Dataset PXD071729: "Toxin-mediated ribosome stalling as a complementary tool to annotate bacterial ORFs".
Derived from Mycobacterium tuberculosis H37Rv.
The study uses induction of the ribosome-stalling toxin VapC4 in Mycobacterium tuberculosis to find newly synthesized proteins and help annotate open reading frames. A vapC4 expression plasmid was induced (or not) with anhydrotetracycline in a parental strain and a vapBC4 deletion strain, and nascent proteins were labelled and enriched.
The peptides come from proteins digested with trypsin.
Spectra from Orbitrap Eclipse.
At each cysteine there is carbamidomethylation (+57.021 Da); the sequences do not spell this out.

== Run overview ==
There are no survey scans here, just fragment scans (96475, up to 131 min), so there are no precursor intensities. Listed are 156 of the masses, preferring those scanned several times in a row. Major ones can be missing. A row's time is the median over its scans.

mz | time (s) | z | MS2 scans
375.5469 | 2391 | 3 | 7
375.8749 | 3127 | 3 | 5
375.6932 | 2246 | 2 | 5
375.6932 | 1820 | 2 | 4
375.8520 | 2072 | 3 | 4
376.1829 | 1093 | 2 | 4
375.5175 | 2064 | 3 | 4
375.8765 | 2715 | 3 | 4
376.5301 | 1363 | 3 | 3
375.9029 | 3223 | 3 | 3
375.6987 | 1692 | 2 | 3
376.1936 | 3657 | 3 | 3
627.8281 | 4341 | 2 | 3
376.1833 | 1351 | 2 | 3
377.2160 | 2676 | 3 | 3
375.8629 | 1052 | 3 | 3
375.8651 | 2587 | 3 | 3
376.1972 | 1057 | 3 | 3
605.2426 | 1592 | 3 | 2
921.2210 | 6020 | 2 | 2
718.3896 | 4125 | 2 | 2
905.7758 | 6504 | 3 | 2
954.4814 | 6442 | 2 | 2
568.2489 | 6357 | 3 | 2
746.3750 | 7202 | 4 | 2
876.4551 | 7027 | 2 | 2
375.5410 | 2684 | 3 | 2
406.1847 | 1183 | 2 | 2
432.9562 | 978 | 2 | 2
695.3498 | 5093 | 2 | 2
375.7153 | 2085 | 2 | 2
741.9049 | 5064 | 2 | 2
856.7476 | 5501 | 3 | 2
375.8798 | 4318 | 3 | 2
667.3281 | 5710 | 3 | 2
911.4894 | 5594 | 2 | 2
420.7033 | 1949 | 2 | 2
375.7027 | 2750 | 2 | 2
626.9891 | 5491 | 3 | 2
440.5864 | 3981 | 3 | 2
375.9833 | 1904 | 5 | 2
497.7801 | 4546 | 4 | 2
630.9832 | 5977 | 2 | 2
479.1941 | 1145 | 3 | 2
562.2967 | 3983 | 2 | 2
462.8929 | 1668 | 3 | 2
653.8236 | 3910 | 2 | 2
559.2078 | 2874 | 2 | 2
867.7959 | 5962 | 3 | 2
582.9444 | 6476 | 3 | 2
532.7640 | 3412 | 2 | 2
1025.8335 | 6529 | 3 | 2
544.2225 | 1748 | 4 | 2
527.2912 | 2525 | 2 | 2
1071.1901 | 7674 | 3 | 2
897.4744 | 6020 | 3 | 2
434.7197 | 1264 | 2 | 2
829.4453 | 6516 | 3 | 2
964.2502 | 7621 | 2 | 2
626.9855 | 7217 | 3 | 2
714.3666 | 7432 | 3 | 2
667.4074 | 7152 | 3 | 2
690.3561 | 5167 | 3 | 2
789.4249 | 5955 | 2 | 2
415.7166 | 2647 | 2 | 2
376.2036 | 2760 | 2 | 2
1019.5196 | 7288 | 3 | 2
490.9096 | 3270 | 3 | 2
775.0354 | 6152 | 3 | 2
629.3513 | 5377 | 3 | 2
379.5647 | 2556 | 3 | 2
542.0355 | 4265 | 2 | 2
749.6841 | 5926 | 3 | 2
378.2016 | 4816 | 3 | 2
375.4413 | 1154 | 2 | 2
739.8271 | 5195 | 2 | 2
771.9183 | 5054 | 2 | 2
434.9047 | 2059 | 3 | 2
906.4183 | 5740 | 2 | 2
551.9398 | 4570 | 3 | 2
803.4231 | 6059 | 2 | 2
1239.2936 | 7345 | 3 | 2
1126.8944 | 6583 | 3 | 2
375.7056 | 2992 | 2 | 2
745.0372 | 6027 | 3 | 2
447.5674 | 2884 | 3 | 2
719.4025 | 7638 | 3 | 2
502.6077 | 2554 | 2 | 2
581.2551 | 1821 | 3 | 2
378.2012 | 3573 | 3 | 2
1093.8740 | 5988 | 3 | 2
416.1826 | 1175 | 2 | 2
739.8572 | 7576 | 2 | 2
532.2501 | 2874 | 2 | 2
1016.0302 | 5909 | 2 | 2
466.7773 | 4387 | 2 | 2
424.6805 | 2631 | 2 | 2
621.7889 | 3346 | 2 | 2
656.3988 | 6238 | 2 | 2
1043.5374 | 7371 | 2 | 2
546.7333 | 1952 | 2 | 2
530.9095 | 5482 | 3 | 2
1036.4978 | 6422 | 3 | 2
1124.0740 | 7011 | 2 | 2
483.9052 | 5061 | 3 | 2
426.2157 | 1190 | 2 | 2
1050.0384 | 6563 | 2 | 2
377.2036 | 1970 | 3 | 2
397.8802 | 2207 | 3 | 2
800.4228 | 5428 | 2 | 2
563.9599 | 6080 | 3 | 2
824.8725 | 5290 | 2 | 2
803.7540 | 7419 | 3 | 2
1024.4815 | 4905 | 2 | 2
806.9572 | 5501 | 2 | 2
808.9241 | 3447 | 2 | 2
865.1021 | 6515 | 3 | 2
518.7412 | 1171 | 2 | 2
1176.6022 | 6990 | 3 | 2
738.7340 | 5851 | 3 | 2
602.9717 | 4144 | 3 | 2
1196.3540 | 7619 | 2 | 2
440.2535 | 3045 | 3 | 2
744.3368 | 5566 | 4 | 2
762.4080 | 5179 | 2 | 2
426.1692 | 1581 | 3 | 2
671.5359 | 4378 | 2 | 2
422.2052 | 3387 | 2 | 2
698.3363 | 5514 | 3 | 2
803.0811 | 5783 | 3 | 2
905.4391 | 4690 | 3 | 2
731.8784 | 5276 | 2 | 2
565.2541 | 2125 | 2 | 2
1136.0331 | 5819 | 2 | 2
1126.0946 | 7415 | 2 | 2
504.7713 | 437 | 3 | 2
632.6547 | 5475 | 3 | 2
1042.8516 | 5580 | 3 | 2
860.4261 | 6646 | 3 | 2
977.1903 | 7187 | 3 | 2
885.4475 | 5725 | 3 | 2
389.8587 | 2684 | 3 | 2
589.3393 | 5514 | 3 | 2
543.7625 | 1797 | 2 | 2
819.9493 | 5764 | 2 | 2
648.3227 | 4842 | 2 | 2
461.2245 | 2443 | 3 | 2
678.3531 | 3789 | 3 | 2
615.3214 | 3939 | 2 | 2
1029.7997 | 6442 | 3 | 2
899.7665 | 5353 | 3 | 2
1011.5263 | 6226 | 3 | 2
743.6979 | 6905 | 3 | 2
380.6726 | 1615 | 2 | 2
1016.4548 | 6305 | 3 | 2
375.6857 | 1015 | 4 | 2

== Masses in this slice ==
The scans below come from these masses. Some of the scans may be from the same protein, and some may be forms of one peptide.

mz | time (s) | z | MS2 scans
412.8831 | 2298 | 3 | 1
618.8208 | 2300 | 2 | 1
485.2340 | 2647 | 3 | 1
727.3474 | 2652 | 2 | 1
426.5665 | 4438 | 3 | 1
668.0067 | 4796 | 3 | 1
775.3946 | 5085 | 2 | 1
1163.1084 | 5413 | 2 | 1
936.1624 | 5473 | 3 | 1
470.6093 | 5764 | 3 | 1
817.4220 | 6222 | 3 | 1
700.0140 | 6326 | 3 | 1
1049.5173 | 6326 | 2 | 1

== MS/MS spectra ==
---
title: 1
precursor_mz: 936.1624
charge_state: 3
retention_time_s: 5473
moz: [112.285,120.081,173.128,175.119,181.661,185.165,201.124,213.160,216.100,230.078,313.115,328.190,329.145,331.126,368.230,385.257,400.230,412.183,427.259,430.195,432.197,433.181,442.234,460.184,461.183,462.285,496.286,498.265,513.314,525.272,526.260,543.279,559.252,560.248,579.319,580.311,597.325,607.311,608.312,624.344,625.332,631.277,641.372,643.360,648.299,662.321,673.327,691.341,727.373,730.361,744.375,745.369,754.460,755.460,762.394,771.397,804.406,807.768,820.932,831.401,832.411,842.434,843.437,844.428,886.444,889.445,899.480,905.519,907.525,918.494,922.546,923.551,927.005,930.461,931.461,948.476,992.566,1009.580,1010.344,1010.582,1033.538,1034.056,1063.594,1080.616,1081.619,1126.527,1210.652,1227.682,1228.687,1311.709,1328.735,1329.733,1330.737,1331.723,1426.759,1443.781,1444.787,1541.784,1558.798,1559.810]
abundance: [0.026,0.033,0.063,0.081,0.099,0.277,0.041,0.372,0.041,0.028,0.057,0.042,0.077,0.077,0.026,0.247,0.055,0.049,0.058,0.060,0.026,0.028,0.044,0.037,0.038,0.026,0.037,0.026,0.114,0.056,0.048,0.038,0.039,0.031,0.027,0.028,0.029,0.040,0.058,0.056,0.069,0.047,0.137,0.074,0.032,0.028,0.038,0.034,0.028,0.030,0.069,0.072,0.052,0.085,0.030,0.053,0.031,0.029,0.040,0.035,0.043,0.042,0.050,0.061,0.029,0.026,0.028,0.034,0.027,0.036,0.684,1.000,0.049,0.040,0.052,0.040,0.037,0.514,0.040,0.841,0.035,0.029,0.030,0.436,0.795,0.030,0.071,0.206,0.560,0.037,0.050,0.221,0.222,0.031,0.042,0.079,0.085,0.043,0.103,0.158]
Peak assignments: no assignments
Candidate peptides: unassigned

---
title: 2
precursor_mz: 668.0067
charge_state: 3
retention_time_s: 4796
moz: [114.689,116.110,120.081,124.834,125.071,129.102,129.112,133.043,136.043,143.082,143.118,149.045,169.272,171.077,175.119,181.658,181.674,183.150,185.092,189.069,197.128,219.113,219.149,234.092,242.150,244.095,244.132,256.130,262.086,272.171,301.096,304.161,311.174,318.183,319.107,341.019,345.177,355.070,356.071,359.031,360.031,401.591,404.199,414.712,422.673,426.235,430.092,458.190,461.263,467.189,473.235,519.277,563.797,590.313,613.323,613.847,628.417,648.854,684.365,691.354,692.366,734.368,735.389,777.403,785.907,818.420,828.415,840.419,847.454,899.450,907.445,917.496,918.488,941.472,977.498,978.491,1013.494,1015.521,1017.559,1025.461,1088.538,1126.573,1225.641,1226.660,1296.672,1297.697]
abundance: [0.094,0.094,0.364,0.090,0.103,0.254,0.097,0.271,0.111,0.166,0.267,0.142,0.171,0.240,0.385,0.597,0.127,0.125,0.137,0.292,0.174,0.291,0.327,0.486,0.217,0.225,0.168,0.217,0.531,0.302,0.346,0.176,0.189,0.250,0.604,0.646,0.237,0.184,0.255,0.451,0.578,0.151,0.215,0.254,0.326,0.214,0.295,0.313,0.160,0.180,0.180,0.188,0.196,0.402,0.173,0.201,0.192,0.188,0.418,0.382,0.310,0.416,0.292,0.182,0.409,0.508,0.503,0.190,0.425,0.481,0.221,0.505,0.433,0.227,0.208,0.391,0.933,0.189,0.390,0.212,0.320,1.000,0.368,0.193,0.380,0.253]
Peak assignments:
- y1+, 175.119
- y4+, 519.277
- y5+, 590.313
- y6+, 691.354
- y7+, 828.415
- y7++, 414.712
- y8+, 899.450
- y9+, 1013.494
- y10+, 1126.573
- y10++, 563.797
- y11+, 1225.641
- y11++, 613.323
- y12+, 1296.672
- y12++, 648.854
- y13++, 684.365
- b2+, 262.086
- b3+, 319.107
- b3-H2O+, 301.096
- a1+, 133.043
- a2+, 234.092
- internal AAV, 242.150
- internal TAA, 244.132
- internal TTAA, 345.177
- imm. R, 129.112
Candidate peptides:
#1 CTGLTTAAVINAHTATGWR as its M+1 isotope (99%)
Protein: Carboxyltransferase domain-containing protein (Rv0264c, P95221)

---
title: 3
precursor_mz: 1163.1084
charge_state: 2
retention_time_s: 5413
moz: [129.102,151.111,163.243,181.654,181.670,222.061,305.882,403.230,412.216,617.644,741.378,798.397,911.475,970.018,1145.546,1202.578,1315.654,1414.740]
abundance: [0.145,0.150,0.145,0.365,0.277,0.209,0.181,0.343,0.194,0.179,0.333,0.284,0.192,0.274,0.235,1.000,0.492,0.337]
Peak assignments:
- y4+, 403.230
- y12+, 1145.546
- y13+, 1202.578
- y14+, 1315.654
- y15+, 1414.740
- y21++, 970.018
- b8+, 741.378
- b9+, 798.397
- b10+, 911.475
- y1-H2O+, 129.102
- internal PGSLG, 412.216
Candidate peptides:
#1 TVADPGSLGIVLGGSGNGEQIAANK (90%)
Protein: Ribose-5-phosphate isomerase B (rpiB, P9WKD7)

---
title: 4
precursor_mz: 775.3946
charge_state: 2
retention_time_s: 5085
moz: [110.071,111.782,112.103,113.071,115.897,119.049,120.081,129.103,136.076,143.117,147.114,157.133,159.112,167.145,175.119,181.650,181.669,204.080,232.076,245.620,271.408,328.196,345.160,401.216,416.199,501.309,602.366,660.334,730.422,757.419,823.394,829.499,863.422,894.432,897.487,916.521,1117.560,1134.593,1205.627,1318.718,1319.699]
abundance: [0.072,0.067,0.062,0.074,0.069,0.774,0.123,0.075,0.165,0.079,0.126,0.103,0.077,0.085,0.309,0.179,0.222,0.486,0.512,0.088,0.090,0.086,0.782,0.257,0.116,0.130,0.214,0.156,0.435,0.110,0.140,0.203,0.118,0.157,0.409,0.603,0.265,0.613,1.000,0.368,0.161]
Peak assignments:
- y1+, 175.119
- y5+, 501.309
- y6+, 602.366
- y7+, 730.422
- y8+, 829.499
- y9+, 916.521
- y10+, 1134.593
- y11+, 1205.627
- y12+, 1318.718
- b2+, 232.076
- b3+, 345.160
- b4+, 416.199
- y10-NH3+, 1117.560
- a2+, 204.080
Candidate peptides:
#1 CALAW[+31.9898]SVQTAALAR (90%)
Protein: Ribose-5-phosphate isomerase B (rpiB, P9WKD7)

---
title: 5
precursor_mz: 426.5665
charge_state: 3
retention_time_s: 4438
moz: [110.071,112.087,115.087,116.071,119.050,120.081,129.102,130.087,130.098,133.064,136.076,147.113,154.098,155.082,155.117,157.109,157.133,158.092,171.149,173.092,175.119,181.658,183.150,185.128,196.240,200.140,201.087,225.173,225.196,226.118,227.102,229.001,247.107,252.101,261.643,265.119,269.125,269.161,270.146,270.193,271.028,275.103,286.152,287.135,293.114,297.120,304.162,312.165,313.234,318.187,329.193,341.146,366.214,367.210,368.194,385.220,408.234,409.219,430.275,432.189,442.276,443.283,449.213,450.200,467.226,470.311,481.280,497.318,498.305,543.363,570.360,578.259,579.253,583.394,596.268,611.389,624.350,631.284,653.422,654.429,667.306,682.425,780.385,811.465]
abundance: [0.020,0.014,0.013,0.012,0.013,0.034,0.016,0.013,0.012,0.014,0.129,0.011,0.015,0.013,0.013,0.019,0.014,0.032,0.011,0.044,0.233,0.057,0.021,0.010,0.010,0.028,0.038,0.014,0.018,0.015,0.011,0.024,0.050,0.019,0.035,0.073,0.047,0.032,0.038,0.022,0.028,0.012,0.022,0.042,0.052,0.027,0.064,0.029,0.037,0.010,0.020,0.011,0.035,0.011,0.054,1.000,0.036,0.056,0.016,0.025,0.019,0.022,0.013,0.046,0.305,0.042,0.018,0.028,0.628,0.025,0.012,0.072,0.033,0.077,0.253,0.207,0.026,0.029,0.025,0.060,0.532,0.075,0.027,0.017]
Peak assignments:
- y1+, 175.119
- y2+, 304.162
- y3+, 467.226
- y4+, 596.268
- y5+, 667.306
- y6+, 780.385
- b2+, 270.193
- b3+, 385.220
- b4+, 498.305
- b5+, 611.389
- b6+, 682.425
- b7+, 811.465
- y1-H2O+, 157.109
- y1-NH3+, 158.092
- y2-H2O+, 286.152
- y2-NH3+, 287.135
- y3-H2O+, 449.213
- y3-NH3+, 450.200
- y4-H2O+, 578.259
- b3-H2O+, 367.210
- b3-NH3+, 368.194
- b4-NH3+, 481.280
- a4+, 470.311
- a5+, 583.394
- a6+, 654.429
- internal LA-CO, 157.133
- internal AE-CO, 173.092
- internal LA, 185.128
- internal AE, 201.087
- internal EY-CO, 265.119
- internal EY-H2O, 275.103
- internal EY, 293.114
- imm. R-NH3, 112.087
- imm. Y, 136.076
Candidate peptides:
#1 RIDILAEYER (99%)
Protein: Ribose-5-phosphate isomerase B (rpiB, P9WKD7)

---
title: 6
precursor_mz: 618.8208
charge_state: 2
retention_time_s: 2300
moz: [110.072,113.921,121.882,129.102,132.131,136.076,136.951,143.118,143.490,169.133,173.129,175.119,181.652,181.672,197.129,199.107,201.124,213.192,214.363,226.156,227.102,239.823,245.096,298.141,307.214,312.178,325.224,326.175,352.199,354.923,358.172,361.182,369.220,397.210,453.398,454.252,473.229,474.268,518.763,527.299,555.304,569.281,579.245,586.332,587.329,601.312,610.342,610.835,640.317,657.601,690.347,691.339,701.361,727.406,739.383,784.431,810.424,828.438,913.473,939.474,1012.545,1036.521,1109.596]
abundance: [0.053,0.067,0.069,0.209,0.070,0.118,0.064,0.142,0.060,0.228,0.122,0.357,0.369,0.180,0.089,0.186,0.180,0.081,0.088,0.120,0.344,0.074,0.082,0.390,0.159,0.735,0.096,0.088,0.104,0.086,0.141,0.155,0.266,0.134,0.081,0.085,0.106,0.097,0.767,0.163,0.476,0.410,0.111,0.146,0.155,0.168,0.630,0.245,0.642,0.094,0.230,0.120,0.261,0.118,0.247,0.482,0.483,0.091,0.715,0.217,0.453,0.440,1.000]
Peak assignments:
- y1+, 175.119
- y2+, 312.178
- y5+, 569.281
- y6+, 640.317
- y7+, 739.383
- y9+, 939.474
- y10+, 1036.521
- y10++, 518.763
- b2+, 201.124
- a2+, 173.129
- internal PEA, 298.141
- internal PEAV, 397.210
- imm. H, 110.072
Candidate peptides:
#1 VTPEAVAAADHR (99%)
Protein: Carboxyltransferase domain-containing protein (Rv0264c, P95221)
Looks chimeric with: KPVEGSLGTPPR/2 at m/z 619.35, with b2+ 226.156, b3+ 325.224, y7+ 727.406, y8+ 784.431, y9+ 913.473, y10+ 1012.545, y11+ 1109.596

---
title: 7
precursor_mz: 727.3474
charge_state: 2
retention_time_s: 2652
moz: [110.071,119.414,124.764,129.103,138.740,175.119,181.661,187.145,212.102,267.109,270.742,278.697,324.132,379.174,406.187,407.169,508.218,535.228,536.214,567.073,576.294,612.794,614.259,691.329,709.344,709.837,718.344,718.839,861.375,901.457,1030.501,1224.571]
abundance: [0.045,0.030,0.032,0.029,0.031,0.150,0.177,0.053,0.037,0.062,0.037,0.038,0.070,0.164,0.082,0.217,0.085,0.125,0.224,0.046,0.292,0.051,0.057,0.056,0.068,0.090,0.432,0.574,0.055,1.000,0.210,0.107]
Peak assignments:
- y1+, 175.119
- y5+, 576.294
- y8+, 901.457
- y9+, 1030.501
- y11+, 1224.571
- y11++, 612.794
- b2-H2O+, 212.102
- b4-H2O+, 406.187
- b4-NH3+, 407.169
- b5-H2O+, 535.228
- b5-NH3+, 536.214
- b8-NH3+, 861.375
- precursor-H2O++, 718.344
- precursor-NH3++, 718.839
- internal HE, 267.109
- internal GHE, 324.132
- internal PIDCGA, 614.259
- imm. H, 110.071
Candidate peptides:
#1 QTGHEPIDCGALR (99%)
Protein: Ribose-5-phosphate isomerase B (rpiB, P9WKD7)

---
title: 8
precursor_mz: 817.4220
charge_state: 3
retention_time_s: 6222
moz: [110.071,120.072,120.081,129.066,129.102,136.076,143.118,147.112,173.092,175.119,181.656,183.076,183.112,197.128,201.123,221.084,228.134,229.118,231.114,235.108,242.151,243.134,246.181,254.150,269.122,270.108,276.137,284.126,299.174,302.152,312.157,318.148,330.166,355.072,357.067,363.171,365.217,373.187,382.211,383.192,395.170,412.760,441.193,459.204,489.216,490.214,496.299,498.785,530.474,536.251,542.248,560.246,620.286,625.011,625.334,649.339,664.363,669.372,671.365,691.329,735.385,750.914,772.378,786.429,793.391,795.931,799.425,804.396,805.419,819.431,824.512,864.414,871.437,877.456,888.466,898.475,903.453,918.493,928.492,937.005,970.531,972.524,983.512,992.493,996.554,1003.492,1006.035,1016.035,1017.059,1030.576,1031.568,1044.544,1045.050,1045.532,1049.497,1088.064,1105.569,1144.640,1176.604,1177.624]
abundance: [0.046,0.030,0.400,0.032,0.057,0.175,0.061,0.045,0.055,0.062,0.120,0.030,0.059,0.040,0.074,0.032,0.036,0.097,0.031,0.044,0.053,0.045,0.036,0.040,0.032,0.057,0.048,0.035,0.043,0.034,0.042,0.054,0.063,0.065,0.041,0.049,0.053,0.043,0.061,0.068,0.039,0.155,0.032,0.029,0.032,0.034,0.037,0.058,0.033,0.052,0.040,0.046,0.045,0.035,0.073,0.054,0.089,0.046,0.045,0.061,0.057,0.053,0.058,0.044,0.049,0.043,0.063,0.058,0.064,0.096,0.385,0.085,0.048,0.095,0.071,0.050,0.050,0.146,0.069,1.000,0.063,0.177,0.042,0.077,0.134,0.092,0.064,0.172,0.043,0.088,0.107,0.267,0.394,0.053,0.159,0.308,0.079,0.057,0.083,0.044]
Peak assignments:
- y1+, 175.119
- y7+, 824.512
- y7++, 412.760
- y9+, 996.554
- y9++, 498.785
- y12++, 669.372
- y13++, 750.914
- y14++, 786.429
- y16++, 888.466
- y17++, 937.005
- y18++, 972.524
- y19++, 1016.035
- y20++, 1044.544
- y21++, 1088.064
- b2+, 129.066
- b3+, 276.137
- b4+, 363.171
- y17-NH3++, 928.492
- b6-H2O+, 489.216
- b7-H2O+, 560.246
- internal SL-H2O, 183.112
- internal VP, 197.128
- internal SL, 201.123
- internal ID, 229.118
- internal FS, 235.108
- internal GDP, 270.108
- internal PGF, 302.152
- internal APGF, 373.187
- internal PGFAY, 536.251
- internal PGFAYL, 649.339
- imm. F, 120.081
- imm. Y, 136.076
- y20++ isotope, 1045.050
Candidate peptides:
#1 AGFSGSAPGFAYLIDGDPSLRVPR (99%)
Protein: Carboxyltransferase domain-containing protein (Rv0264c, P95221)

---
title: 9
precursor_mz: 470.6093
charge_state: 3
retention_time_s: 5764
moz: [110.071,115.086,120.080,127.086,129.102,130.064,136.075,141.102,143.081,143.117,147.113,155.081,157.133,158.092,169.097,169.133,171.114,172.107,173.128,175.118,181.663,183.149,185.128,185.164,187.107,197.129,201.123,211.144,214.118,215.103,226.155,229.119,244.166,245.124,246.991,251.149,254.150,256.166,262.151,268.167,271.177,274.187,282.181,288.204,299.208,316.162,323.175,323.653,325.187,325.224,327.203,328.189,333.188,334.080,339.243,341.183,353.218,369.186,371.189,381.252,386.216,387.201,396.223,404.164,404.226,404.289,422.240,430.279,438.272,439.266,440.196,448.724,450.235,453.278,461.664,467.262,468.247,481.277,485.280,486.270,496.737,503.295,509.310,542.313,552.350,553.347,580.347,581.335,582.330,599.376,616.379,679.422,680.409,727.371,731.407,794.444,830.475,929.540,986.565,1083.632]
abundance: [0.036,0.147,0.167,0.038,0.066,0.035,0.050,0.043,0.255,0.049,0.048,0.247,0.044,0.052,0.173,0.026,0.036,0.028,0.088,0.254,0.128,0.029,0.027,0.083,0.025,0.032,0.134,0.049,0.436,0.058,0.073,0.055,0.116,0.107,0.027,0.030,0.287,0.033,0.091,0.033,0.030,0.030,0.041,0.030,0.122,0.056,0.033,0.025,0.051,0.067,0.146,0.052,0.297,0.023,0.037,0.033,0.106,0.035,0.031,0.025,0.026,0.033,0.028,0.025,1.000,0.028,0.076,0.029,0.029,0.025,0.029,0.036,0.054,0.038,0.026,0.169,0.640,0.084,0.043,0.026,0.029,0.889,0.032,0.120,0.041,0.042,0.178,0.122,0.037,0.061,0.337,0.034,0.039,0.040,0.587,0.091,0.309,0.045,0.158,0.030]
Peak assignments:
- y1+, 175.118
- y2+, 262.151
- y3+, 333.188
- y4+, 404.226
- y5+, 503.295
- y6+, 616.379
- y7+, 731.407
- y8+, 830.475
- y9+, 929.540
- y10+, 986.565
- y11++, 542.313
- b2+, 143.081
- b3+, 214.118
- b4+, 327.203
- b6+, 481.277
- b7+, 580.347
- b9+, 794.444
- y1-NH3+, 158.092
- y2-NH3+, 245.124
- y3-NH3+, 316.162
- y4-H2O+, 386.216
- y4-NH3+, 387.201
- y5-H2O+, 485.280
- y5-NH3+, 486.270
- a2+, 115.086
- a4+, 299.208
- a7+, 552.350
- internal PG-CO, 127.086
- internal VA-CO, 143.117
- internal PG, 155.081
- internal AL-CO, 157.133
- internal VA, 171.114
- internal LP-CO, 183.149
- internal AL, 185.128
- internal VD-CO, 187.107
- internal DI-CO, 201.123
- internal LP, 211.144
- internal VD, 215.103
- internal DI, 229.119
- internal PGV, 254.150
- internal AAL, 256.166
- internal LPG, 268.167
- internal ALP, 282.181
- internal VDI, 328.189
- internal AALP, 353.218
- internal PGVVD, 468.247
Candidate peptides:
#1 AAALPGVVDIVAASR (99%)
Protein: Carboxyltransferase domain-containing protein (Rv0264c, P95221)

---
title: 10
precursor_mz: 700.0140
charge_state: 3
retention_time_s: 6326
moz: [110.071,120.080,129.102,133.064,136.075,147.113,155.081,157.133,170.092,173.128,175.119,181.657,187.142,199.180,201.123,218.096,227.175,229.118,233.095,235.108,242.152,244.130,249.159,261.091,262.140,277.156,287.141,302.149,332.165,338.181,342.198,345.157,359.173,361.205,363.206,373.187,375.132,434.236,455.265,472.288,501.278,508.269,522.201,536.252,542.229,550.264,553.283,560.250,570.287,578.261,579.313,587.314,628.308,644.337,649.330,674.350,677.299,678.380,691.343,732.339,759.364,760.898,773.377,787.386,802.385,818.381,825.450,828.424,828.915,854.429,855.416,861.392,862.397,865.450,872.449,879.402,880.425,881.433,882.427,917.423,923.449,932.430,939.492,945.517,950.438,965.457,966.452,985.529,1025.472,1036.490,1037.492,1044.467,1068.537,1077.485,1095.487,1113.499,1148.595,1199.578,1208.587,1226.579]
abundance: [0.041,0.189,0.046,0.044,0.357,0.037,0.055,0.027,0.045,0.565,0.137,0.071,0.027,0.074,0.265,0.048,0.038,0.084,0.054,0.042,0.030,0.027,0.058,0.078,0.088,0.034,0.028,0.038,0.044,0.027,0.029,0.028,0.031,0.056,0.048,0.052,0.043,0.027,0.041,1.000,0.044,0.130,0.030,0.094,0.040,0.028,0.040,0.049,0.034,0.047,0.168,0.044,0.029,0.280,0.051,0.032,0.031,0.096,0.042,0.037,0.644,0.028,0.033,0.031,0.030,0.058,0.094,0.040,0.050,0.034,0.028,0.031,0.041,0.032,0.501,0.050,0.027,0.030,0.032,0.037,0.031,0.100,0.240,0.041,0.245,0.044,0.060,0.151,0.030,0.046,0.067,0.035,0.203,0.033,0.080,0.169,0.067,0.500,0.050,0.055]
Against scan 8, this peptide measures about 352.22 Da lighter. Recurring here: scan 8's y1+. Moved by the same mass, divided by the ion's charge: scan 8's y7+ to 472.288 (y4+ here), y9+ to 644.337 (y6+ here), y17++ to 760.898 (y14++ here).
Peak assignments:
- y1+, 175.119
- y4+, 472.288
- y5+, 587.314
- y6+, 644.337
- y7+, 759.364
- y8+, 872.449
- y9+, 985.529
- y10+, 1148.595
- y14++, 760.898
- b7+, 578.261
- b9+, 732.339
- b10+, 879.402
- b11+, 950.438
- b12+, 1113.499
- b13+, 1226.579
- y4-NH3+, 455.265
- y5-NH3+, 570.287
- y8-H2O+, 854.429
- y8-NH3+, 855.416
- b4-H2O+, 345.157
- b7-H2O+, 560.250
- b10-H2O+, 861.392
- b11-H2O+, 932.430
- b12-H2O+, 1095.487
- b13-H2O+, 1208.587
- a7+, 550.264
- internal PG, 155.081
- internal LI-CO, 199.180
- internal LI, 227.175
- internal ID, 229.118
- internal FS, 235.108
- internal YL-CO, 249.159
- internal YL, 277.156
- internal PGF, 302.149
- internal APGF, 373.187
- internal PGFAY, 536.252
- imm. F, 120.080
- imm. Y, 136.075
Candidate peptides:
#1 AGFSGSAPGFAYLIDGDPSLR (99%)
Protein: Carboxyltransferase domain-containing protein (Rv0264c, P95221)
Looks chimeric with: TVMENFVAFVDK/2 at m/z 700.35, with y1+ 147.113, b2+ 201.123, y2+ 262.140, b3+ 332.165, y5+ 579.313, y6+ 678.380, y7+ 825.450, y8+ 939.492, y9+ 1068.537, y10+ 1199.578

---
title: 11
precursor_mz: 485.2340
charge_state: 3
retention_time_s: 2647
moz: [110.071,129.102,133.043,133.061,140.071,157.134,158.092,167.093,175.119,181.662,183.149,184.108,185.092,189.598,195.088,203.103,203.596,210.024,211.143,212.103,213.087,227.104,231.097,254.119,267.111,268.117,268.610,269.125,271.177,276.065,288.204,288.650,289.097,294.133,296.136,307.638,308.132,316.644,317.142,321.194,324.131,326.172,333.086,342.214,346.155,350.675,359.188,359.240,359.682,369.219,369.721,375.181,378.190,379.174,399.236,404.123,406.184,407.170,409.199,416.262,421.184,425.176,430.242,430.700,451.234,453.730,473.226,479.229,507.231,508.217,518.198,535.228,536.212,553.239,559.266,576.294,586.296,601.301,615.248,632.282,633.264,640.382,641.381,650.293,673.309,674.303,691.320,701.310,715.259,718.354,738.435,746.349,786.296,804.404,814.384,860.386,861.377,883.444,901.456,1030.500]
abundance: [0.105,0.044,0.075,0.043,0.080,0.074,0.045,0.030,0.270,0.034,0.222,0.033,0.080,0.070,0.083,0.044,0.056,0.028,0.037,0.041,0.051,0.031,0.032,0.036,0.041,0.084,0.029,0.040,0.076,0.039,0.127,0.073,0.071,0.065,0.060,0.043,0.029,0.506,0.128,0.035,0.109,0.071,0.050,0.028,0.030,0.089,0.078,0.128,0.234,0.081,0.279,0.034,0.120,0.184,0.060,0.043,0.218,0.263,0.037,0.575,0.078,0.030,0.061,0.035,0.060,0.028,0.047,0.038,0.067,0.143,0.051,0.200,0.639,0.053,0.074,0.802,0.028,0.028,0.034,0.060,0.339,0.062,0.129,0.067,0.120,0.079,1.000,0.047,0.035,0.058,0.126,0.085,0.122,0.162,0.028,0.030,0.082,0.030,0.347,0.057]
Same neutral mass as scan 7, at another charge and at about the same time. The peaks in common include that scan's y1+, y5+, y8+ and y9+.
Peak assignments:
- y1+, 175.119
- y2+, 288.204
- y3+, 359.240
- y4+, 416.262
- y5+, 576.294
- y5++, 288.650
- y6+, 691.320
- y7+, 804.404
- y8+, 901.456
- y8++, 451.234
- y9+, 1030.500
- b5+, 553.239
- b6+, 650.293
- y1-NH3+, 158.092
- y2-NH3+, 271.177
- y3-NH3+, 342.214
- y4-NH3+, 399.236
- y5-NH3+, 559.266
- y6-H2O+, 673.309
- y8-H2O+, 883.444
- b2-H2O+, 212.103
- b2-NH3+, 213.087
- b3-H2O+, 269.125
- b4-H2O+, 406.184
- b4-NH3+, 407.170
- b4-H2O++, 203.596
- b5-H2O+, 535.228
- b5-NH3+, 536.212
- b5-H2O++, 268.117
- b5-NH3++, 268.610
- b6-H2O+, 632.282
- b6-NH3+, 633.264
- b6-H2O++, 316.644
- b7-NH3+, 746.349
- b8-H2O+, 860.386
- b8-NH3+, 861.377
- b8-H2O++, 430.700
- precursor-H2O+++, 479.229
- internal GH-CO, 167.093
- internal PI-CO, 183.149
- internal GH, 195.088
- internal PI, 211.143
- internal EP, 227.104
- internal HE, 267.111
- internal DC, 276.065
- internal CGA, 289.097
- internal TGH, 296.136
- internal GHE, 324.131
- internal PID, 326.172
- internal DCG, 333.086
- internal DCGA, 404.123
- internal GHEP, 421.184
- internal TGHE, 425.176
- imm. H, 110.071
- imm. C(cam), 133.043
Candidate peptides:
#1 QTGHEPIDCGALR (99%)
Protein: Ribose-5-phosphate isomerase B (rpiB, P9WKD7)

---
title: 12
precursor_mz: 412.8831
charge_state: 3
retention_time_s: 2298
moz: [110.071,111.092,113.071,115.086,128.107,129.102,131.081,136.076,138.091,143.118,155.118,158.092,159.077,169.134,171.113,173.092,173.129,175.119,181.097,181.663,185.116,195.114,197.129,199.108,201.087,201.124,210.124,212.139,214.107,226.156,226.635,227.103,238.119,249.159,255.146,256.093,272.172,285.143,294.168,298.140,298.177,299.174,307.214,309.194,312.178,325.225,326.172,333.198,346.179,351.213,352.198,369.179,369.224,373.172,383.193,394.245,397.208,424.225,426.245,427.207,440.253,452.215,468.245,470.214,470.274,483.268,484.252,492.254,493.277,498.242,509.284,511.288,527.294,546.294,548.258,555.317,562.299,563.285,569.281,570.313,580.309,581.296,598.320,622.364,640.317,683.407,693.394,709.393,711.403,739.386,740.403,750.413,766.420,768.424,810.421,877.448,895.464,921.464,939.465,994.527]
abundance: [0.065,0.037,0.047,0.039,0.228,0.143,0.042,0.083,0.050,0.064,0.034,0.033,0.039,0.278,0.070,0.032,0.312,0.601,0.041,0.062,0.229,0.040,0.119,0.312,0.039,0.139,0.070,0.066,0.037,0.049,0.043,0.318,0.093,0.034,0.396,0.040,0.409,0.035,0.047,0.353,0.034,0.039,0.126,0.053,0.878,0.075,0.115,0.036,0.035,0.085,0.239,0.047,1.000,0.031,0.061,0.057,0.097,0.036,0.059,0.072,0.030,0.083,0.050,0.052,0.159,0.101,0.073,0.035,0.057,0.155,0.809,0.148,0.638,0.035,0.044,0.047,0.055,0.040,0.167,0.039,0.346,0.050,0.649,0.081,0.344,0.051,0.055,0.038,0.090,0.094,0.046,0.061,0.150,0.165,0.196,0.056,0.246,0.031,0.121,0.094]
Same neutral mass as scan 6, in a different charge state and at about the same time. Shared peaks include that scan's b2+, y1+, y2+, y5+, y6+ and y9+.
Peak assignments:
- y1+, 175.119
- y2+, 312.178
- y3+, 427.207
- y3++, 214.107
- y4+, 498.242
- y5+, 569.281
- y5++, 285.143
- y6+, 640.317
- y9+, 939.465
- y10+++, 346.179
- b2+, 201.124
- b3+, 298.177
- y1-NH3+, 158.092
- y2-H2O+, 294.168
- a2+, 173.129
- internal PEA, 298.140
- internal PEAV, 397.208
- internal PEAVA, 468.245
- imm. H, 110.071
Candidate peptides:
#1 VTPEAVAAADHR (99%)
Protein: Carboxyltransferase domain-containing protein (Rv0264c, P95221)
Looks chimeric with: KPVEGSLGTPPR/3 at m/z 413.24, with b2+ 226.156, y2+ 272.172, b3+ 325.225, y3+ 369.224, y4+ 470.274, b5+ 511.288, y5+ 527.294, b6+ 598.320, b7+ 711.403, b8+ 768.424

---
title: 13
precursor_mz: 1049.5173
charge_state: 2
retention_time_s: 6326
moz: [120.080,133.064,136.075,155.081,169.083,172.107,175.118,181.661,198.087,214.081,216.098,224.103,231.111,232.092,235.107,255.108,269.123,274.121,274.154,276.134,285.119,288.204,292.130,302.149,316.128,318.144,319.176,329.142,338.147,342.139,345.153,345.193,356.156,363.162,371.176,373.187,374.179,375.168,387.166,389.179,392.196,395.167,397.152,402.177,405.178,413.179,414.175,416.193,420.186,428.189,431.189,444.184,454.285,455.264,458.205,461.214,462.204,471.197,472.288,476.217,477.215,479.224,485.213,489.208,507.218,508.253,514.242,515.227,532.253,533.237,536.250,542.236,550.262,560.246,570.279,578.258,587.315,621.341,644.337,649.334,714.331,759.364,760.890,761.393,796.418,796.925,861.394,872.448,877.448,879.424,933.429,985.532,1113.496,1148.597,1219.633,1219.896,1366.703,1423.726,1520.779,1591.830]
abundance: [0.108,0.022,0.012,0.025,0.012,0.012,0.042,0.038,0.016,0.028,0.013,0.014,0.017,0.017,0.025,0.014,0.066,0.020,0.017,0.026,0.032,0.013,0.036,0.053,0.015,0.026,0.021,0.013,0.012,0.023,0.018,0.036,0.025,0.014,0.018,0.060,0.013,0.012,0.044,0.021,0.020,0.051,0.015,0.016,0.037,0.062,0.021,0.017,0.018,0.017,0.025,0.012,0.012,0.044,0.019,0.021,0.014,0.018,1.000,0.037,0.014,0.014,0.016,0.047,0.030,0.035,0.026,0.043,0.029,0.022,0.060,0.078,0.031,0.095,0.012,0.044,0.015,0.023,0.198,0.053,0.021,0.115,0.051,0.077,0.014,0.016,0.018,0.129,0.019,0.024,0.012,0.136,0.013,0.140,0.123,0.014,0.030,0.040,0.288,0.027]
The same neutral mass as scan 10, in a different charge state and at about the same time. Shared peaks include that scan's y4+, y5+, y6+, y7+, y8+, y9+, y10+ and y14++.
Peak assignments:
- y1+, 175.118
- y2+, 288.204
- y4+, 472.288
- y5+, 587.315
- y6+, 644.337
- y7+, 759.364
- y8+, 872.448
- y9+, 985.532
- y10+, 1148.597
- y11+, 1219.633
- y12+, 1366.703
- y13+, 1423.726
- y14+, 1520.779
- y14++, 760.890
- y15+, 1591.830
- y15++, 796.418
- b3+, 276.134
- b4+, 363.162
- b5+, 420.186
- b6+, 507.218
- b7+, 578.258
- b12+, 1113.496
- y4-NH3+, 455.264
- b4-H2O+, 345.153
- b5-H2O+, 402.177
- b6-H2O+, 489.208
- b7-H2O+, 560.246
- b9-H2O+, 714.331
- b10-H2O+, 861.394
- a5+, 392.196
- a6+, 479.224
- a7+, 550.262
- internal PG, 155.081
- internal GSA-H2O, 198.087
- internal SGS-H2O, 214.081
- internal GSA, 216.098
- internal SGS, 232.092
- internal FS, 235.107
- internal GFS-H2O, 274.121
- internal GFS, 292.130
- internal PGF, 302.149
- internal APGF, 373.187
- internal PGFAY, 536.250
- internal PGFAYL, 649.334
- imm. F, 120.080
- imm. Y, 136.075
- y14++ isotope, 761.393
- y15++ isotope, 796.925
Candidate peptides:
#1 AGFSGSAPGFAYLIDGDPSLR (99%)
Protein: Carboxyltransferase domain-containing protein (Rv0264c, P95221)

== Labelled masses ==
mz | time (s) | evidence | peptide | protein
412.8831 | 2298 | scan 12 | VTPEAVAAADHR | Carboxyltransferase domain-containing protein (P95221)
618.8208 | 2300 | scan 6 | VTPEAVAAADHR | Carboxyltransferase domain-containing protein (P95221)
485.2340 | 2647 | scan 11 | QTGHEPIDCGALR | rpiB
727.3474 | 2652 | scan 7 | QTGHEPIDCGALR | rpiB
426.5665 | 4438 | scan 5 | RIDILAEYER | rpiB
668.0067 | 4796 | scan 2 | CTGLTTAAVINAHTATGWR as its M+1 isotope | Carboxyltransferase domain-containing protein (P95221)
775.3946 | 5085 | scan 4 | CALAW[+31.9898]SVQTAALAR | rpiB
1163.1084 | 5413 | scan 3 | TVADPGSLGIVLGGSGNGEQIAANK | rpiB
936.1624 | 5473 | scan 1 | not assigned | -
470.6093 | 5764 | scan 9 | AAALPGVVDIVAASR | Carboxyltransferase domain-containing protein (P95221)
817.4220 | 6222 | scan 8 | AGFSGSAPGFAYLIDGDPSLRVPR | Carboxyltransferase domain-containing protein (P95221)
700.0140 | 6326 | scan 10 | AGFSGSAPGFAYLIDGDPSLR | Carboxyltransferase domain-containing protein (P95221)
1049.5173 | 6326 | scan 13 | AGFSGSAPGFAYLIDGDPSLR | Carboxyltransferase domain-containing protein (P95221)

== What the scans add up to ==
- Scans 2, 6, 8, 9, 10, 12 and 13: 5 peptides of Carboxyltransferase domain-containing protein (Rv0264c, P95221). These scans cover residues 36-50, 74-85 and 105-147 of its 210 residues.
- Scans 3, 4, 5, 7 and 11: 4 peptides of Ribose-5-phosphate isomerase B (rpiB, P9WKD7). These scans cover residues 27-39, 57-81, 87-100 and 141-150 of its 162 residues.